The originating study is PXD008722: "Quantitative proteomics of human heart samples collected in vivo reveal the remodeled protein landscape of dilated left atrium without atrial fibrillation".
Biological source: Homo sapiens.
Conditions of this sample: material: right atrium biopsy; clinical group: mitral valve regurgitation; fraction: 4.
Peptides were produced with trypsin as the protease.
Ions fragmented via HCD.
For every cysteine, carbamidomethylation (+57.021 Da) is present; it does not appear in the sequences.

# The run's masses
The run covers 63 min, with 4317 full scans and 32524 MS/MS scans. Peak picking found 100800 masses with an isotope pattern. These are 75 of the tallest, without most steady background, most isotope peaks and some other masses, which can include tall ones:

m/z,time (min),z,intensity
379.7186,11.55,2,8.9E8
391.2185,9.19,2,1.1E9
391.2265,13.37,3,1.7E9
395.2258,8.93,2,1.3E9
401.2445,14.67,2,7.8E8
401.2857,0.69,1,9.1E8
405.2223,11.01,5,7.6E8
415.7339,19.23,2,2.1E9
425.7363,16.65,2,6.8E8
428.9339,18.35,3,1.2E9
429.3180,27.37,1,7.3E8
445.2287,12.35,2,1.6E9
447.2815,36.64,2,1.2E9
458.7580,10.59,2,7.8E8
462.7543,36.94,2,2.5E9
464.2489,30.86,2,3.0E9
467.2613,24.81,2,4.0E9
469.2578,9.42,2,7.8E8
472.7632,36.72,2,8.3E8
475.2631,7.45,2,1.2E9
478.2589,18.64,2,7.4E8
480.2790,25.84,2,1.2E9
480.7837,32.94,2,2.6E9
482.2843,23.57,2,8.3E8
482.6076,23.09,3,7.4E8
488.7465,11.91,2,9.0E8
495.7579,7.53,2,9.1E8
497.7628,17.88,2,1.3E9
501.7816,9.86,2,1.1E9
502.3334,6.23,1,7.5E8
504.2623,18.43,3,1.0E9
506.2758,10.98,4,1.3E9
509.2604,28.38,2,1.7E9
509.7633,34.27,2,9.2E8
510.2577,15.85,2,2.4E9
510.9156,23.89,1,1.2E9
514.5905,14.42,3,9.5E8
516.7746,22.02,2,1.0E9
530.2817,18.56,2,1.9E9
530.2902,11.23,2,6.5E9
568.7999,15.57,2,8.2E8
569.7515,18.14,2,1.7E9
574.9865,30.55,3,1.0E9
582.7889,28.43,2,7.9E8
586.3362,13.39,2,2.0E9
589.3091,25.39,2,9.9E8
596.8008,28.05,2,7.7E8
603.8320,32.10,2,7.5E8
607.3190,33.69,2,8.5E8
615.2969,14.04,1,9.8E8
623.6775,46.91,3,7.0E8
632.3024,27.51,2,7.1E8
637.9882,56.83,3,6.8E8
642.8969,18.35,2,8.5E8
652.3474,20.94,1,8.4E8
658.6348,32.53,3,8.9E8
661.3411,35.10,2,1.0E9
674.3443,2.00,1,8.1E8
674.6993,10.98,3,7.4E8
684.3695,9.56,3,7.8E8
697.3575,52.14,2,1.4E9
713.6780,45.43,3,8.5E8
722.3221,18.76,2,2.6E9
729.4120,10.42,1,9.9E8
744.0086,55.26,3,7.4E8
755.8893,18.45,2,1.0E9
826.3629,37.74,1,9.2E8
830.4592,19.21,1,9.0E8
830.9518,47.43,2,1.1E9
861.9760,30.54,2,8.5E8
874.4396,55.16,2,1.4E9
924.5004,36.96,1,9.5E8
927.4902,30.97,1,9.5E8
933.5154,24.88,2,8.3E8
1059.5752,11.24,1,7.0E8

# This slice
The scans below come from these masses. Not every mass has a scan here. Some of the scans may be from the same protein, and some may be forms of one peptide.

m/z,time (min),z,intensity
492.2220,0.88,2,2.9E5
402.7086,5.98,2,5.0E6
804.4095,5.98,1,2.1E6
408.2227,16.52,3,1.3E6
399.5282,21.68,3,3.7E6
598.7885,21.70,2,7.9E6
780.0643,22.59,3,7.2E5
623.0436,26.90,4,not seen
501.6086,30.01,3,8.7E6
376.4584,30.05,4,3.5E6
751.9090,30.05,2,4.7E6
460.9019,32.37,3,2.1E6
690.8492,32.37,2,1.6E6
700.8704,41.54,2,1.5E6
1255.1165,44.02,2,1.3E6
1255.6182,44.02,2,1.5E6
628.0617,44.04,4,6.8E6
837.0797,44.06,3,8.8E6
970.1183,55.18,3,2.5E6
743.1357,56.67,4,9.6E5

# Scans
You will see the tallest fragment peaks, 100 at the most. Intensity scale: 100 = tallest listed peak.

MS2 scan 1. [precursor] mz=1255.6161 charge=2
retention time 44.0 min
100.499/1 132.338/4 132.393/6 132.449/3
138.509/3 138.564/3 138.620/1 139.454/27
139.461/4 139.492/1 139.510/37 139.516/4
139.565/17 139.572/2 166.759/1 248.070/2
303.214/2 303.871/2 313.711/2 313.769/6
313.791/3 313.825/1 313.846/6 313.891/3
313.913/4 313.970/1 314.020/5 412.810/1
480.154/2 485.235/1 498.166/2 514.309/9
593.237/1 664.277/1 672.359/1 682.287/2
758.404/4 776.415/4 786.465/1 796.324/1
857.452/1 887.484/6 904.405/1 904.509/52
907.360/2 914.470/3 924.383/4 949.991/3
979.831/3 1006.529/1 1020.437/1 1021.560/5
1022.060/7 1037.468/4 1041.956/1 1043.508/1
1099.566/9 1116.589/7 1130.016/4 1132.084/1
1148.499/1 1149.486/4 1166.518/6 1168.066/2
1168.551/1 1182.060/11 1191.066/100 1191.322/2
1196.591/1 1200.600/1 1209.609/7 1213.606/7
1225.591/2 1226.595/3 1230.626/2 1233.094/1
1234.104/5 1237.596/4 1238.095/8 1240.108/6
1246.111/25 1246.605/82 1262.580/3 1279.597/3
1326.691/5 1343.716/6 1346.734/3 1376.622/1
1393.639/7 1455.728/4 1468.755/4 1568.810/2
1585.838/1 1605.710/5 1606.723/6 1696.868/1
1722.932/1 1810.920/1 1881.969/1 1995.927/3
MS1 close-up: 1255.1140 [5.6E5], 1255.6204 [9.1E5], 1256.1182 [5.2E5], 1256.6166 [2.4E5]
Ion assignments: y2 +RK (303.214), y4 +PN (514.309), y7 +FSR (904.509), y9 +PD (1116.589), y10 +N (1230.626), y11 +L (1343.716), y11++ (672.359), y13 +LE (1585.838), y14++ +Q (857.452), y15++ +N (914.470), y16++ +A (949.991), y17++ +L (1006.529), b2 +SC (248.070), b4 +YS (498.166), b6 +LA (682.287), b7 +N (796.324), b8 +Q (924.383), b9 +L (1037.468), b10 +E (1166.518), b11 +L (1279.597), b12 +N (1393.639), b14 +PD (1605.710), b17 +FSR (1995.927), b20++ +PNR (1182.060), y7-NH3 (887.484), y9-NH3 (1099.566), y10-NH3 (1213.606), y11-NH3 (1326.691), y12-NH3 (1455.728), y13-NH3 (1568.810), y14-NH3 (1696.868), y15-NH3 (1810.920), y16-NH3 (1881.969), b4-H2O (480.154), b5-H2O (593.237), b6-H2O (664.277), b8-NH3 (907.360), b9-NH3 (1020.437), b10-H2O (1148.499), b10-NH3 (1149.486), b11-NH3 (1262.580), b12-NH3 (1376.622), p-H2O++ (1246.111), p-NH3++ (1246.605), int NQLE (485.235), b14 iso1 (1606.723)
Likeliest peptide: SCYSLANQLELNPDFSRPNRK as its M+1 isotope
Estimated probability: 0.99

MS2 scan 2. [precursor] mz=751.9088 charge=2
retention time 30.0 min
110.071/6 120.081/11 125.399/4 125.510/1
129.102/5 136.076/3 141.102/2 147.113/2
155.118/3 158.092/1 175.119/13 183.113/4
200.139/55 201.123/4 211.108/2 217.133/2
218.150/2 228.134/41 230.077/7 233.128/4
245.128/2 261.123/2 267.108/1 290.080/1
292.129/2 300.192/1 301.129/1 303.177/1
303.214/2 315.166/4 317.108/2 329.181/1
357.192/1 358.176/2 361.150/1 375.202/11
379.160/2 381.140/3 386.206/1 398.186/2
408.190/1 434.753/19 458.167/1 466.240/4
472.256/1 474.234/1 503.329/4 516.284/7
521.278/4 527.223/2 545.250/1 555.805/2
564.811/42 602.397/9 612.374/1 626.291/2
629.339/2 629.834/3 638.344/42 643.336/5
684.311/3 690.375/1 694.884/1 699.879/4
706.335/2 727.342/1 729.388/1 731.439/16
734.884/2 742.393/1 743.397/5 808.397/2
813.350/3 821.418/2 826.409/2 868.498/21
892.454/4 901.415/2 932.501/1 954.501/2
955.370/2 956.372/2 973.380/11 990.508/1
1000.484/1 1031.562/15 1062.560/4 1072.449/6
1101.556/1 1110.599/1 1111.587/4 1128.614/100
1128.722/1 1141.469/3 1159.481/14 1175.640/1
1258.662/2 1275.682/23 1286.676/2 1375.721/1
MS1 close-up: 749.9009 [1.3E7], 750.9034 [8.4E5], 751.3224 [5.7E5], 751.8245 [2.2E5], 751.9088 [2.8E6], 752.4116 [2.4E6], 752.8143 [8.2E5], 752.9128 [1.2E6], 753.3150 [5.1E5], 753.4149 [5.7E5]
Ion assignments: y1 +R (175.119), y2 +K (303.214), y4 +TV (503.329), y5 +V (602.397), y6 +E (731.439), y7 +H (868.498), y7++ (434.753), y8 +Y (1031.562), y8++ (516.284), y9 +P (1128.614), y9++ (564.811), y10 +F (1275.682), y10++ (638.344), y11++ +I (694.884), b2 +NI (228.134), b3 +F (375.202), b4 +P (472.256), b7 +YHE (901.415), b8 +V (1000.484), y1-NH3 (158.092), y9-H2O (1110.599), y9-NH3 (1111.587), y9-H2O++ (555.805), y10-NH3 (1258.662), y10-H2O++ (629.339), y10-NH3++ (629.834), b2-NH3 (211.108), b3-H2O (357.192), b3-NH3 (358.176), a2 (200.139), p-NH3++ (743.397), int VT-H2O (183.113), int VT (201.123), int FP-CO (217.133), int PY-CO (233.128), int FP (245.128), int PY (261.123), int HE (267.108), int VTV (300.192), int YH (301.129), int FPY (408.190), int IFPY (521.278), int PYHE (527.223), int FPYH (545.250), int PYHEV (626.291), int PYHEVT (727.342), imm(H) (110.071), imm(F) (120.081), imm(Y) (136.076)
Likeliest peptide: NIFPYHEVTVKR
Estimated probability: 0.99
Likely interfering peptide: KAEIGIAMGSGTAVAK (2+), giving y1 (147.113), y2 (218.150), b3 (329.181), b6 (612.374), y8 (690.375), y9 (821.418), y10 (892.454), y12 (1062.560), y13 (1175.640), b14 (1286.676), y15 (1375.721)

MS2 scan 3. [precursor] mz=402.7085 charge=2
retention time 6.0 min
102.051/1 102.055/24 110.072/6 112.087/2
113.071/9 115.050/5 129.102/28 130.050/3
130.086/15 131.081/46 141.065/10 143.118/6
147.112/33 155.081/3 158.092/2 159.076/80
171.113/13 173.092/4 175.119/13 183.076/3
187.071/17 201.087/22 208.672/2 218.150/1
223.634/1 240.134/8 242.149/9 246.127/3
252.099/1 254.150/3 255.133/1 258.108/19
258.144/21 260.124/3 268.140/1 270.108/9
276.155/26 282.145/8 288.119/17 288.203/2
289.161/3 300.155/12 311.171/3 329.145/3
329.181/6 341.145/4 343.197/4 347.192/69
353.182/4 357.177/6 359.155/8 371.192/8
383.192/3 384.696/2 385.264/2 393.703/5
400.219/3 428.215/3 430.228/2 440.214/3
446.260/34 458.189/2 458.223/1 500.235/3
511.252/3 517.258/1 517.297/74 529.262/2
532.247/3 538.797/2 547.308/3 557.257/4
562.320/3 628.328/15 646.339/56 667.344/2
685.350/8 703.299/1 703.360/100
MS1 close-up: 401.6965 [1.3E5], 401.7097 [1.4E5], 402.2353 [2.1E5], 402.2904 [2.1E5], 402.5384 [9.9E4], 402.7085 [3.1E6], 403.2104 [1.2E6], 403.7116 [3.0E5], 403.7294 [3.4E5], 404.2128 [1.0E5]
Ion assignments: y1 +K (147.112), y2 +E (276.155), y3 +A (347.192), y4 +V (446.260), y4++ (223.634), y5 +A (517.297), y6 +E (646.339), y7 +G (703.360), b2 +TG (159.076), b3 +E (288.119), b4 +A (359.155), b5 +V (458.223), b6 +A (529.262), y1-H2O (129.102), y1-NH3 (130.086), y2-H2O (258.144), y3-H2O (329.181), y6-H2O (628.328), y7-H2O (685.350), b2-H2O (141.065), b3-H2O (270.108), b4-H2O (341.145), b5-H2O (440.214), b6-H2O (511.252), a2 (131.081), a3 (260.124), a5 (430.228), p-H2O++ (393.703), int AV-CO (143.118), int AV (171.113), int EA-CO (173.092), int EA-H2O (183.076), int GE (187.071), int EA (201.087), int AVA (242.149), int GEA (258.108), int EAV-H2O (282.145), int EAV (300.155), int GEAV (357.177), int EAVA (371.192), imm(E) (102.055)
Likeliest peptide: TGEAVAEK
Estimated probability: 0.99

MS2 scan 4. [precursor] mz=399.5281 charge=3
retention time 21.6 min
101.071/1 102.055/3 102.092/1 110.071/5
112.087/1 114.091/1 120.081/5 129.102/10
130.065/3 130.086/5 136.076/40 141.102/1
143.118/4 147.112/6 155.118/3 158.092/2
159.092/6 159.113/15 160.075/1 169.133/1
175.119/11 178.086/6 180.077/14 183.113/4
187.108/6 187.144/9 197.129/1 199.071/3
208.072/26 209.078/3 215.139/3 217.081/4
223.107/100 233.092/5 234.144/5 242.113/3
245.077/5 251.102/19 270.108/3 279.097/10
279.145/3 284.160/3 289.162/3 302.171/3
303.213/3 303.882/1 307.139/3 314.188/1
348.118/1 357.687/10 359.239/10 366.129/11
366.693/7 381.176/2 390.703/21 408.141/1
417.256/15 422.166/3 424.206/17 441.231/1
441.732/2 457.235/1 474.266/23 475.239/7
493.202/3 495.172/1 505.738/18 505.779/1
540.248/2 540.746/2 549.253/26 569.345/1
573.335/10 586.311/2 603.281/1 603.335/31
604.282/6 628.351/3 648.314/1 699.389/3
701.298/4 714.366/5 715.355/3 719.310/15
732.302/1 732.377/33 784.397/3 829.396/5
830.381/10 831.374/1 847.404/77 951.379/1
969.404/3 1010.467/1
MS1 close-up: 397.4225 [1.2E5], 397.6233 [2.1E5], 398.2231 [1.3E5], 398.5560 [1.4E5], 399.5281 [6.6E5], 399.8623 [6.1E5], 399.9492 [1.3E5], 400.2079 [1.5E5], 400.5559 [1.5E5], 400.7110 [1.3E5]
Ion assignments: y1 +K (147.112), y2 +R (303.213), y3 +N (417.256), y4 +W (603.335), y4++ (302.171), y5 +E (732.377), y5++ (366.693), y6 +D (847.404), y6++ (424.206), y7 +Y (1010.467), y7++ (505.738), y8++ +S (549.253), b2 +VS (187.108), y1-H2O (129.102), y1-NH3 (130.086), y4-NH3 (586.311), y5-H2O (714.366), y5-NH3 (715.355), y5-H2O++ (357.687), y6-H2O (829.396), y6-NH3 (830.381), y8-H2O++ (540.248), a2 (159.113), int DE-CO (217.081), int SY-CO (223.107), int SY-H2O (233.092), int DE (245.077), int SY (251.102), int YD (279.097), int SYD-H2O (348.118), int SYD (366.129), int YDE (408.141), int SYDE (495.172), imm(E) (102.055), imm(R-NH3) (112.087), imm(Y) (136.076), imm(W) (159.092), y8-H2O++ iso1 (540.746)
Likeliest peptide: VSYDEWNRK
Estimated probability: 0.99

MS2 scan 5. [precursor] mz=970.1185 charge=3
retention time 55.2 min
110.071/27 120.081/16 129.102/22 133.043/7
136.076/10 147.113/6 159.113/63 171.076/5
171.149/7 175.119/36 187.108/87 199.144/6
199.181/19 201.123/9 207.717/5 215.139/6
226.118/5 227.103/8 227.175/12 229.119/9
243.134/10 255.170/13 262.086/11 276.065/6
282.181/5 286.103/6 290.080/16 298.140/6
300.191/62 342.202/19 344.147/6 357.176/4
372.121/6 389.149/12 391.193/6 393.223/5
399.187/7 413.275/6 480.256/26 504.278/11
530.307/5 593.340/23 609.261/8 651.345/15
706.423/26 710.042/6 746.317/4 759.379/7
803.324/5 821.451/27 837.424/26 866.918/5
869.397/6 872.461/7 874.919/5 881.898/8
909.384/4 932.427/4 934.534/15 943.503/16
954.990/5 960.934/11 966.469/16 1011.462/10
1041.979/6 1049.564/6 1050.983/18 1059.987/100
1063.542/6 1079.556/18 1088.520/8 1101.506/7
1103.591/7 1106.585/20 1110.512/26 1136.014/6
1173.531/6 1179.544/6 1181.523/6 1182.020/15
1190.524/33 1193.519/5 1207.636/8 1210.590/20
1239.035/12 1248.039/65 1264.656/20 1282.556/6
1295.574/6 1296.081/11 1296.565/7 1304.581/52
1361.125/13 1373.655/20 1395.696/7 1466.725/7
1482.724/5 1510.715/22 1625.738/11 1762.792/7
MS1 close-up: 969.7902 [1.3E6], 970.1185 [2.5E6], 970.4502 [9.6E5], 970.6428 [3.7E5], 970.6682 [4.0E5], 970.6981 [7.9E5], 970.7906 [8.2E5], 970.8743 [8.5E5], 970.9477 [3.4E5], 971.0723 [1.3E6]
Ion assignments: no ion series assigned
Likeliest peptide: unidentified

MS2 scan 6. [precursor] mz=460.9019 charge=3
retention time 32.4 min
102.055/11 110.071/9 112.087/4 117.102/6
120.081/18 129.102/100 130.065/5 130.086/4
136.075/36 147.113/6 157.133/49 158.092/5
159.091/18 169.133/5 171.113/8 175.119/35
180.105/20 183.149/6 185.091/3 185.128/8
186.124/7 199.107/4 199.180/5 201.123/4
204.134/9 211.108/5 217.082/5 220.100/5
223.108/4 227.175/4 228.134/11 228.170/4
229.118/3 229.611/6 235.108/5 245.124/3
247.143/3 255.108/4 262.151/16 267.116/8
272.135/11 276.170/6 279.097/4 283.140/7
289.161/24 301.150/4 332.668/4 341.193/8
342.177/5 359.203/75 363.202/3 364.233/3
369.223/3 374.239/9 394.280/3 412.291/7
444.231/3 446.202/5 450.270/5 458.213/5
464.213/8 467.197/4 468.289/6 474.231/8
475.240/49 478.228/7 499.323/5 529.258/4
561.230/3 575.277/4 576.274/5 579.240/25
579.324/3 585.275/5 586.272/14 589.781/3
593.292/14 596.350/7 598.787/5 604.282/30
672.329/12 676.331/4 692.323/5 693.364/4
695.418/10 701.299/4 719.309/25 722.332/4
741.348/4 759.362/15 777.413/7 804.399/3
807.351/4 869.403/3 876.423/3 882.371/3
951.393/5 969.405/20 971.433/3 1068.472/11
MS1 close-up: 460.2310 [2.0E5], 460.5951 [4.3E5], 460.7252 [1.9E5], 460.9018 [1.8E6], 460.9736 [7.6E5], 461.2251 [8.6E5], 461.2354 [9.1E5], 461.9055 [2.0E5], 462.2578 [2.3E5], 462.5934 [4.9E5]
Ion assignments: y1 +R (175.119), y2 +N (289.161), y3 +W (475.240), y4 +E (604.282), y5 +D (719.309), y6 +Y (882.371), y7 +S (969.405), y8 +V (1068.472), y9++ +K (598.787), b2 +AI (185.128), b4 +KV (412.291), b5 +S (499.323), b7 +YD (777.413), y1-NH3 (158.092), y2-NH3 (272.135), y3-NH3 (458.213), y3-NH3++ (229.611), y4-H2O (586.272), y5-H2O (701.299), y7-H2O (951.393), y9-H2O++ (589.781), b4-H2O (394.280), a2 (157.133), imm(E) (102.055), imm(R-NH3) (112.087), imm(Y) (136.075), imm(W) (159.091)
Likeliest peptide: AIKVSYDEWNR
Estimated probability: 0.99

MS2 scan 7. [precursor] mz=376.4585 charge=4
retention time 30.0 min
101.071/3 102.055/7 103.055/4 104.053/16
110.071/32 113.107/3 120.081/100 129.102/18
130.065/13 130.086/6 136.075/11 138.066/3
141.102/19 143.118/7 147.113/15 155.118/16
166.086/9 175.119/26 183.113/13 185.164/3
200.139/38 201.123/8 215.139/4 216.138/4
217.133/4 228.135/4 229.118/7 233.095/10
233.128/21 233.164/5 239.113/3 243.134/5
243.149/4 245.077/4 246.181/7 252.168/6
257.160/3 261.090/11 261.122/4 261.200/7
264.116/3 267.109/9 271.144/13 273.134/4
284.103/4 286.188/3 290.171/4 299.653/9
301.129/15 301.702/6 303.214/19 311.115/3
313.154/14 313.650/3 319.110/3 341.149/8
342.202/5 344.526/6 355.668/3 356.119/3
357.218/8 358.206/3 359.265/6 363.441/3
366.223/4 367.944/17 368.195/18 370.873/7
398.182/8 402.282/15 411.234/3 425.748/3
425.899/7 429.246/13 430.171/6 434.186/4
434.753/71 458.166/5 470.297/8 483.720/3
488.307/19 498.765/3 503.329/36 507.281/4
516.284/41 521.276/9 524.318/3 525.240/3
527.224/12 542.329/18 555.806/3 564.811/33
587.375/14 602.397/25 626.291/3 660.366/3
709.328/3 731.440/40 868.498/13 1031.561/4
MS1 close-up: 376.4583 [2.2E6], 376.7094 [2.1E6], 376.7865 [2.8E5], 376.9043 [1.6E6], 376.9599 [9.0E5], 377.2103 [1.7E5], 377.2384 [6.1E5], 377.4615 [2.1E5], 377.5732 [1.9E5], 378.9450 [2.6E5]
The same neutral mass as scan 2, at another charge and at about the same time. Shared peaks include that scan's y4, y5, y6, y7, y7++, y8, y8++ and y9++.
Ion assignments: y1 +R (175.119), y2 +K (303.214), y3 +V (402.282), y4 +T (503.329), y4++ (252.168), y5 +V (602.397), y5++ (301.702), y6 +E (731.440), y6++ (366.223), y7 +H (868.498), y7++ (434.753), y7+++ (290.171), y8 +Y (1031.561), y8++ (516.284), y8+++ (344.526), y9++ +P (564.811), y10+++ +F (425.899), b2 +NI (228.135), y2-NH3 (286.188), y6-H2O++ (357.218), y7-H2O++ (425.748), y8-H2O++ (507.281), y9-H2O++ (555.806), a2 (200.139), int VT-H2O (183.113), int VT (201.123), int EV (229.118), int PY-CO (233.128), int HE-CO (239.113), int PY (261.122), int HE (267.109), int YH-CO (273.134), int YH (301.129), int PYH (398.182), int YHE (430.171), int IFPY (521.276), int PYHE (527.224), int PYHEV (626.291), imm(E) (102.055), imm(H) (110.071), imm(F) (120.081), imm(Y) (136.075)
Likeliest peptide: NIFPYHEVTVKR
Estimated probability: 0.99

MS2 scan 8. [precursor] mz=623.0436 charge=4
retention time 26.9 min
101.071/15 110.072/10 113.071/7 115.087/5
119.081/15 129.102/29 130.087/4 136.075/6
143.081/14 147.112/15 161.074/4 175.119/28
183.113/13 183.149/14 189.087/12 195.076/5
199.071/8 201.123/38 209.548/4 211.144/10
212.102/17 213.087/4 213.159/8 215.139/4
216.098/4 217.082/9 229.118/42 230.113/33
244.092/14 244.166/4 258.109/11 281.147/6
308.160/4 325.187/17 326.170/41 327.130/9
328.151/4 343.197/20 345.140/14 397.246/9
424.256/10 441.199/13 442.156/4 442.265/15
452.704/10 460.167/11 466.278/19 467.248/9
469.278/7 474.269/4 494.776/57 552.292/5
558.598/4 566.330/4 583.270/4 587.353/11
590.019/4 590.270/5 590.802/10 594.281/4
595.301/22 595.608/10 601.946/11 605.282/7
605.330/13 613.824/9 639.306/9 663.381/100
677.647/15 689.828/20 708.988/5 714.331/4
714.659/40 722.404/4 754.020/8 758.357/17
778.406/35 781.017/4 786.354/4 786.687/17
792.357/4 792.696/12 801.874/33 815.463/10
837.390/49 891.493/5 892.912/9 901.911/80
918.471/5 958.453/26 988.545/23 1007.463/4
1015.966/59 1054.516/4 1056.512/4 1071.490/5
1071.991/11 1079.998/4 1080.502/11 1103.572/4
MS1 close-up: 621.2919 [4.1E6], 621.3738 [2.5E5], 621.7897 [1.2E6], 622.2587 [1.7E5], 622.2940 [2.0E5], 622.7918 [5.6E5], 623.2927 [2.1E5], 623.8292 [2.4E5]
Ion assignments: y1 +R (175.119), y3 +YK (466.278), y11++ (689.828), y12++ +H (758.357), y13++ +S (801.874), y14++ +A (837.390), y14+++ (558.598), y15++ +E (901.911), y16++ +I (958.453), y16+++ (639.306), y17++ +D (1015.966), y17+++ (677.647), y18++ +Q (1079.998), y19+++ +T (754.020), y20+++ +D (792.357), b2 +ID (229.118), y15-H2O++ (892.912), y17-NH3++ (1007.463), y18-NH3++ (1071.490), b4-NH3 (441.199), a2 (201.123), int DTQ-H2O (327.130), int DTQ (345.140), int DTQD (460.167), imm(Q) (101.071), imm(H) (110.072), imm(Y) (136.075), y20+++ iso1 (792.696), y18-NH3++ iso1 (1071.991), y18++ iso1 (1080.502)
Likeliest peptide: IDTQDIEASHYRGYGNSDYKR as its M+1 isotope
Estimated probability: 0.99

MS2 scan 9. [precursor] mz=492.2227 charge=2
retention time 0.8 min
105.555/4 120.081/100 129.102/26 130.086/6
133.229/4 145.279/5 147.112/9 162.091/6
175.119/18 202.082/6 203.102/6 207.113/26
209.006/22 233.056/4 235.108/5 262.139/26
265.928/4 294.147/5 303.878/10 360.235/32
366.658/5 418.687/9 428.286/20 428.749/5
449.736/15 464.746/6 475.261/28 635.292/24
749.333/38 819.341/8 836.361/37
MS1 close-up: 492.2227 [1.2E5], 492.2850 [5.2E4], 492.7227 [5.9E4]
Ion assignments: y1 +R (175.119), y3 +GK (360.235), y4 +N(+0.98) (475.261), y5 +C (635.292), y6 +N (749.333), y7 +S (836.361), y7++ (418.687), b2 +FS (235.108), y6-NH3++ (366.658), y7-NH3 (819.341), a2 (207.113), int SN (202.082), imm(F) (120.081)
Likeliest peptide: FSNCN(+0.98)GKR
Estimated probability: 0.99

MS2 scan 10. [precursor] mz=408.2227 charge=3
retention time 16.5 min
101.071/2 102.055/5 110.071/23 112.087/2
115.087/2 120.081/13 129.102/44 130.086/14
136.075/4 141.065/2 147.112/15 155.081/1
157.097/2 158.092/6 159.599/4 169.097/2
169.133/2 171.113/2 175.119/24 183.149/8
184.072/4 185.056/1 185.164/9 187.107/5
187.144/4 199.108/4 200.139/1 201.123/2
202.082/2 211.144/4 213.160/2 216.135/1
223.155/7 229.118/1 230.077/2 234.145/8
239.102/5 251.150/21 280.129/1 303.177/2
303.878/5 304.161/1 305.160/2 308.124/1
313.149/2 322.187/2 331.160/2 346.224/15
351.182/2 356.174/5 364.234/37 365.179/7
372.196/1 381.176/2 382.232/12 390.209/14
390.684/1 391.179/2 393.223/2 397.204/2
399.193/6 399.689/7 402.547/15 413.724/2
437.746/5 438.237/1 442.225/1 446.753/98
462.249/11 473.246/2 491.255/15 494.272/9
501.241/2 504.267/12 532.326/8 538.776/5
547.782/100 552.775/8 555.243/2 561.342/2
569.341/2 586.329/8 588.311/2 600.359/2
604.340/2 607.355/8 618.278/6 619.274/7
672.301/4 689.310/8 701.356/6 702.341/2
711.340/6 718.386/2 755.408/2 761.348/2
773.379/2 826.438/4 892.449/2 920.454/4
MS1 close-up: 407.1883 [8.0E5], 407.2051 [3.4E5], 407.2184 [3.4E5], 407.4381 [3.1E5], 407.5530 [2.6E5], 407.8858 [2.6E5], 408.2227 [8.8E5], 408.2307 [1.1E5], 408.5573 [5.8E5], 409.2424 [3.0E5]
Ion assignments: y1 +R (175.119), y2 +F (322.187), y3 +A (393.223), y4 +T (494.272), y5 +L (607.355), y6++ +R (382.232), y7++ +E (446.753), y8++ +D (504.267), y9++ +S (547.782), b2 +KS (216.135), b3 +D (331.160), y1-NH3 (158.092), y2-NH3 (305.160), y7-H2O++ (437.746), y7-NH3++ (438.237), y9-H2O++ (538.776), b2-NH3 (199.108), b3-H2O (313.149), p-NH3+++ (402.547), imm(E) (102.055), imm(R-NH3) (112.087), imm(F) (120.081)
Likeliest peptide: KSDERLTAFR
Estimated probability: 0.99

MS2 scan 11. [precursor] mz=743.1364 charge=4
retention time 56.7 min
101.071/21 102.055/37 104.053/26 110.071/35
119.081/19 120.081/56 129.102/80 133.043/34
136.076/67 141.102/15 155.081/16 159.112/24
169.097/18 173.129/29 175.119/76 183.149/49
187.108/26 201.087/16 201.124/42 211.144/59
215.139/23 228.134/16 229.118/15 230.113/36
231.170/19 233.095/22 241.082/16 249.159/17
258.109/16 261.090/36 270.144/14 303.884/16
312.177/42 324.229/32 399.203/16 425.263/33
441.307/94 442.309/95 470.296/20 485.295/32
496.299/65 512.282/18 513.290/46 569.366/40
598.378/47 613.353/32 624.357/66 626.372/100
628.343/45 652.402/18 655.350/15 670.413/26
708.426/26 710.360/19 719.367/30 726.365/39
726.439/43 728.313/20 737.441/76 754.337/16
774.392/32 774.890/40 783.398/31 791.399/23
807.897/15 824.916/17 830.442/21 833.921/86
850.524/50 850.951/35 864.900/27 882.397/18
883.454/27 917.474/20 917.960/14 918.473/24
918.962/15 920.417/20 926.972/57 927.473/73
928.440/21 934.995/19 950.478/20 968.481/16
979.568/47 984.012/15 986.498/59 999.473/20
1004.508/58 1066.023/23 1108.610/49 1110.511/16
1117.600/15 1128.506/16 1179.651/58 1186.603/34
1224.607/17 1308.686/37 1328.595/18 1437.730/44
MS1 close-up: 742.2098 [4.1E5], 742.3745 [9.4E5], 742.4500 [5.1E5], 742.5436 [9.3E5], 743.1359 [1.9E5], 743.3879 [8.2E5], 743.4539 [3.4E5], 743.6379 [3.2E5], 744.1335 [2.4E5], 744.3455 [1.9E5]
Ion assignments: y1 +R (175.119), y2 +H (312.177), y3 +L (425.263), y4 +A (496.299), y5 +Q (624.357), y6 +L (737.441), y7 +L (850.524), y8 +E (979.568), y9 +E (1108.610), y10 +A (1179.651), y11 +E (1308.686), y12 +E (1437.730), y12++ (719.367), y13++ +Q (783.398), y14++ +T (833.921), y15++ +V (883.454), y16++ +S (926.972), b4 (470.296), b5 +V (569.366), b6 +T (670.413), b7 +C (830.442), b8 +S (917.474), b9 +S (1004.508), b10 +L (1117.600), y12-H2O++ (710.360), y13-H2O++ (774.392), y13-NH3++ (774.890), y14-H2O++ (824.916), y16-H2O++ (917.960), b6-H2O (652.402), b9-H2O (986.498), b11-H2O (1186.603), int SV-CO (159.112), int SV-H2O (169.097), int VT-CO (173.129), int SV (187.108), int EA (201.087), int VT (201.124), int LD (229.118), int TQ (230.113), int QE (258.109), imm(Q) (101.071), imm(E) (102.055), imm(H) (110.071), imm(C(cam)) (133.043), y16++ iso1 (927.473)
Likeliest peptide: KLLDVTCSSLSVTQEEAEELLQALHR
Estimated probability: 0.99

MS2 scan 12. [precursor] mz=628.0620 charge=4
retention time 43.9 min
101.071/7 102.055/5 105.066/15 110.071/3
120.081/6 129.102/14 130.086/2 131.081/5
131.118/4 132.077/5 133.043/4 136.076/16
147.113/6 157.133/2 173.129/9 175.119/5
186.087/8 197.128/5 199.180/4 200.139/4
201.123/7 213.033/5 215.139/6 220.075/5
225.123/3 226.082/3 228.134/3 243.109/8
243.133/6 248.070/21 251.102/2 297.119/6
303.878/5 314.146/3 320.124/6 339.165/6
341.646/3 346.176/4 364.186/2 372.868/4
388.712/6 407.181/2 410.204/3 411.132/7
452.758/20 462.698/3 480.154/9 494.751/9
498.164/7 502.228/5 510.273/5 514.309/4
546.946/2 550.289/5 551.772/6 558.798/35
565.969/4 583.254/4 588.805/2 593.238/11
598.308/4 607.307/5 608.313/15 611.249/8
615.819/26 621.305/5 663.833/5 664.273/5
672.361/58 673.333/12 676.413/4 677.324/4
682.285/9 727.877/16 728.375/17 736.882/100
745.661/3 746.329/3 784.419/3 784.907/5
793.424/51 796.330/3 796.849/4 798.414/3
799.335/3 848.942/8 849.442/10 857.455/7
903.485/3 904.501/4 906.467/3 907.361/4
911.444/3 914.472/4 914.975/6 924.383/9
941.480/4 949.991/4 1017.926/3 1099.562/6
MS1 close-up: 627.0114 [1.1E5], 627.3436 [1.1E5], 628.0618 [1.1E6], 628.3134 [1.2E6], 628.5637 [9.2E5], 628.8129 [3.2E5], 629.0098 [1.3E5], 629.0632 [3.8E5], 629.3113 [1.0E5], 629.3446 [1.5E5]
Ion assignments: y1 +K (147.113), y4 +PNR (514.309), y7 +FSR (904.501), y7++ (452.758), y8++ +D (510.273), y9++ +P (558.798), y9+++ (372.868), y10++ +N (615.819), y11++ +L (672.361), y12++ +E (736.882), y13++ +L (793.424), y14++ +Q (857.455), y15++ +N (914.472), y16++ +A (949.991), b2 +SC (248.070), b3 +Y (411.132), b4 +S (498.164), b5 +L (611.249), b6 +A (682.285), b7 +N (796.330), b8 +Q (924.383), y1-H2O (129.102), y1-NH3 (130.086), y9-NH3 (1099.562), y9-NH3++ (550.289), y10-NH3++ (607.307), y12-H2O++ (727.877), y12-NH3++ (728.375), y13-H2O++ (784.419), y13-NH3++ (784.907), y14-NH3++ (848.942), y16-NH3++ (941.480), b4-H2O (480.154), b5-H2O (593.238), b6-H2O (664.273), b8-NH3 (907.361), a2 (220.075), a5 (583.254), int SL-CO (173.129), int AN (186.087), int LN-CO (200.139), int SL (201.123), int LE-CO (215.139), int LE-H2O (225.123), int LN (228.134), int NQ (243.109), int LE (243.133), int YS (251.102), int ANQ (314.146), int YSL-H2O (346.176), int YSL (364.186), imm(Q) (101.071), imm(E) (102.055), imm(F) (120.081), imm(C(cam)) (133.043), imm(Y) (136.076), y14-NH3++ iso1 (849.442), y15++ iso1 (914.975)
Likeliest peptide: SCYSLANQLELNPDFSRPNRK
Estimated probability: 0.99

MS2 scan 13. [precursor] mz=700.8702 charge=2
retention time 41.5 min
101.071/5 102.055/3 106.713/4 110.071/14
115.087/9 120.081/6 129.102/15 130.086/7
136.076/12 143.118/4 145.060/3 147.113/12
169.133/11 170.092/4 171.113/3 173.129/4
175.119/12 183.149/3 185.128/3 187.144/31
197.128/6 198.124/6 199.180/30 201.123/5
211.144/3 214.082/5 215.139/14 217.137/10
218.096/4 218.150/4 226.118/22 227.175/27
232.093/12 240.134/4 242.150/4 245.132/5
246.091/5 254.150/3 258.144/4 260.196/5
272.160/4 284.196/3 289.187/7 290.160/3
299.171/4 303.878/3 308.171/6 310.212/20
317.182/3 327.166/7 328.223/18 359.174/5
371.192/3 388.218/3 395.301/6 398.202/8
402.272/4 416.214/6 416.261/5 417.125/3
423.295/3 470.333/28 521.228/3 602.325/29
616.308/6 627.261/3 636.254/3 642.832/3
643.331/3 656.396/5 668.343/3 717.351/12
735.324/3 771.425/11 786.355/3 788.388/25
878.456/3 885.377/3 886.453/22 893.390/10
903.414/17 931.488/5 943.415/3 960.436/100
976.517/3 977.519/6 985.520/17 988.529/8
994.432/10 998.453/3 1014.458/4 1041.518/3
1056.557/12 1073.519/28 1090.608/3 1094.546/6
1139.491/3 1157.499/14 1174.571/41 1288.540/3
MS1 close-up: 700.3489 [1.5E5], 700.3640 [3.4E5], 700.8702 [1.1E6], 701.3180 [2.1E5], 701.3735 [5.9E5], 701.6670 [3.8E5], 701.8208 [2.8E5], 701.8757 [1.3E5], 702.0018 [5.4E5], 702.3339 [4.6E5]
Ion assignments: y1 +K (147.113), y2 +L (260.196), y4 +PI (470.333), y6 +AD (656.396), y7 +N(+0.98) (771.425), y8 +D (886.453), y9 +V (985.520), y10 +A (1056.557), b2 +SG (145.060), b3 +S (232.093), b5 +LA (416.214), y1-H2O (129.102), y1-NH3 (130.086), b3-H2O (214.082), b4-H2O (327.166), b5-H2O (398.202), a5 (388.218)
Likeliest peptide: SGSLAVDN(+0.98)ADPILK
Estimated probability: 0.99

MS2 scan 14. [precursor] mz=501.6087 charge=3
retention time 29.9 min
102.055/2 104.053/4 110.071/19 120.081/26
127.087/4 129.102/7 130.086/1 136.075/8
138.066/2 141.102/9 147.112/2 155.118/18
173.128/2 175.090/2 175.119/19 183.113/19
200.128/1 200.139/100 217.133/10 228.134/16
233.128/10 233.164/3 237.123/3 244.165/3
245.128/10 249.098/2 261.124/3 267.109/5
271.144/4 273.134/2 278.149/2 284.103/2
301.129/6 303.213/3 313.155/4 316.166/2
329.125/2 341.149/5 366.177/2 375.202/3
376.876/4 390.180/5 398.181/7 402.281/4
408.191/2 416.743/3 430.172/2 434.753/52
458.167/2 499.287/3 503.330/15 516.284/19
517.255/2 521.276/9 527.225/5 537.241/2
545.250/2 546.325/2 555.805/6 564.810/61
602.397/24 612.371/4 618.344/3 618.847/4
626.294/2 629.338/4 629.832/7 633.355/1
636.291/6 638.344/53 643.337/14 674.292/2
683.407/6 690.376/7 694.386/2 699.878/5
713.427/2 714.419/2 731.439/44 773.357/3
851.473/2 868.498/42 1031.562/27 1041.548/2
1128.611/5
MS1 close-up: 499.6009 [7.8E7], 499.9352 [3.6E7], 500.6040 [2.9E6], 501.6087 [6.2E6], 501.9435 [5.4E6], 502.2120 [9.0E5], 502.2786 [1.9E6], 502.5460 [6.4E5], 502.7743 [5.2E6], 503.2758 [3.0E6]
The same neutral mass as scan 7, at another charge and at about the same time. Recurring here: that scan's y4, y5, y6, y7, y7++, y8, y8++ and y9++.
Ion assignments: y1 +R (175.119), y2 +K (303.213), y3 +V (402.281), y4 +T (503.330), y5 +V (602.397), y6 +E (731.439), y7 +H (868.498), y7++ (434.753), y8 +Y (1031.562), y8++ (516.284), y9 +P (1128.611), y9++ (564.810), y9+++ (376.876), y10++ +F (638.344), b2 +NI (228.134), b3 +F (375.202), y6-H2O (713.427), y6-NH3 (714.419), y7-NH3 (851.473), y9-H2O++ (555.805), y10-H2O++ (629.338), y10-NH3++ (629.832), a2 (200.139), int FP-CO (217.133), int PY-CO (233.128), int FP (245.128), int HE-H2O (249.098), int PY (261.124), int HE (267.109), int YH-CO (273.134), int YH (301.129), int HEV (366.177), int PYH (398.181), int FPY (408.191), int YHE (430.172), int IFPY (521.276), int PYHE (527.225), int FPYH (545.250), int PYHEV (626.294), imm(E) (102.055), imm(H) (110.071), imm(F) (120.081), imm(Y) (136.075)
Likeliest peptide: NIFPYHEVTVKR
Estimated probability: 0.99
Likely interfering peptide: KAEIGIAMGSGTAVAK (3+), giving y1 (147.112), b5 (499.287), y6 (546.325), b6 (612.371), y7 (633.355), b7 (683.407), y8 (690.376)

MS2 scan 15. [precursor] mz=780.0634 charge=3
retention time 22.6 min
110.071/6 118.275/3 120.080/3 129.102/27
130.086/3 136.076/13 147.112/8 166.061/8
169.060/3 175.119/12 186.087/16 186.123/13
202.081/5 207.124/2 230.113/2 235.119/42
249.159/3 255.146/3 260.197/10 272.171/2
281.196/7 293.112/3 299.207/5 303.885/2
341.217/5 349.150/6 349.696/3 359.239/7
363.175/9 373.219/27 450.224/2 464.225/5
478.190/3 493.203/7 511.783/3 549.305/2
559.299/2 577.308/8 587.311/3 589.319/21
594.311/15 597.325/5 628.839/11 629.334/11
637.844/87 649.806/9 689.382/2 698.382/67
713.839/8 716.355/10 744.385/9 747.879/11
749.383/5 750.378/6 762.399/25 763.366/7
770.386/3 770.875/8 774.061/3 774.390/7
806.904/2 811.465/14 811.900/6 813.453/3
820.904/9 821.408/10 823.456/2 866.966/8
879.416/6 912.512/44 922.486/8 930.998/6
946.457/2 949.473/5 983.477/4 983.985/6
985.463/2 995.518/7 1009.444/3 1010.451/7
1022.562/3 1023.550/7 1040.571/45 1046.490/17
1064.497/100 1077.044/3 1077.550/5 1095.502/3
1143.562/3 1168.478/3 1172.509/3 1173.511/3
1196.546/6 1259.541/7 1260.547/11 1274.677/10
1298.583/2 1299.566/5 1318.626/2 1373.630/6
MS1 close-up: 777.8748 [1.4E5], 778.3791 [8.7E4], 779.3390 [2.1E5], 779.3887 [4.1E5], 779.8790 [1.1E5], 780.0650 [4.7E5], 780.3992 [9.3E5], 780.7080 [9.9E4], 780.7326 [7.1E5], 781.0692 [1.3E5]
Ion assignments: y1 +R (175.119), y2 +P (272.171), y3 +T (373.219), y6 +PLD (698.382), y6++ (349.696), y7 +L (811.465), y8 +T (912.512), y9 +Q (1040.571), y10++ +H (589.319), y11 +P (1274.677), y11++ (637.844), y14++ +KKD (823.456), y15++ +S (866.966), y16++ +Q (930.998), y17++ +E (995.518), y18++ +Y (1077.044), b2 +AN (186.087), b3 +Y (349.150), b4 +E (478.190), b8 (949.473), b9 +D (1064.497), b11++ +PH (649.806), b12++ +Q (713.839), b14++ +TL (820.904), b17++ +PLD (983.477), y2-NH3 (255.146), y9-H2O (1022.562), y9-NH3 (1023.550), y9-H2O++ (511.783), y11-H2O++ (628.839), y11-NH3++ (629.334), y16-NH3++ (922.486), b2-NH3 (169.060), b9-H2O (1046.490), b14-H2O++ (811.900), p-H2O+++ (774.061), p-NH3+++ (774.390), int PH-CO (207.124), int QT (230.113), int PH (235.119), int YE (293.112), int PHQ (363.175), int PHQT (464.225), int PHQTL (577.308), imm(H) (110.071), imm(Y) (136.076), b14++ iso1 (821.408), b17++ iso1 (983.985), y18++ iso1 (1077.550)
Likeliest peptide: ANYEQSKKDPHQTLPLDTPR
Estimated probability: 0.99

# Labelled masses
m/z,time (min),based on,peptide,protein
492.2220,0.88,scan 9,FSNCN(+0.98)GKR,CDH2
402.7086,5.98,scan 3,TGEAVAEK,C5
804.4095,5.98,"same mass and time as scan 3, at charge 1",TGEAVAEK,C5
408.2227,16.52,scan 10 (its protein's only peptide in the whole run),KSDERLTAFR,NDUFB1 (rests on one peptide)
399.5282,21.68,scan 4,VSYDEWNRK,AGL
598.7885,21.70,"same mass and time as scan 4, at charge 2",VSYDEWNRK,AGL
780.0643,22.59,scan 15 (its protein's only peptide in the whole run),ANYEQSKKDPHQTLPLDTPR,PLEKHA6 (rests on one peptide)
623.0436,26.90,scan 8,IDTQDIEASHYRGYGNSDYKR as its M+1 isotope,C5
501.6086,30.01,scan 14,NIFPYHEVTVKR,AGL
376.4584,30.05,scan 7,NIFPYHEVTVKR,AGL
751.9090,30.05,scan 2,NIFPYHEVTVKR,AGL
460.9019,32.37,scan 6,AIKVSYDEWNR,AGL
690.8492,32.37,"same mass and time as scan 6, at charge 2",AIKVSYDEWNR,AGL
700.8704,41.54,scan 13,SGSLAVDN(+0.98)ADPILK,AGL
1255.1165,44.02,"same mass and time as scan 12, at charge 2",SCYSLANQLELNPDFSRPNRK,AGL
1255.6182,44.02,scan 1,SCYSLANQLELNPDFSRPNRK as its M+1 isotope,AGL
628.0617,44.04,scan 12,SCYSLANQLELNPDFSRPNRK,AGL
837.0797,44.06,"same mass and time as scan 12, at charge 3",SCYSLANQLELNPDFSRPNRK,AGL
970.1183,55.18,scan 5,no label,-
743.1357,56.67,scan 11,KLLDVTCSSLSVTQEEAEELLQALHR,COMMD9

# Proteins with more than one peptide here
- Scans 1, 2, 4, 6, 7, 12, 13 and 14: 5 peptides of Glycogen debranching enzyme (AGL, P35573). These scans cover residues 171-191, 876-889, 1304-1315 and 1319-1330 of its 1532 residues.
- Scans 3 and 8: 2 peptides of Complement C5 (C5, P01031). These scans cover residues 1381-1401 and 1587-1594 of its 1676 residues.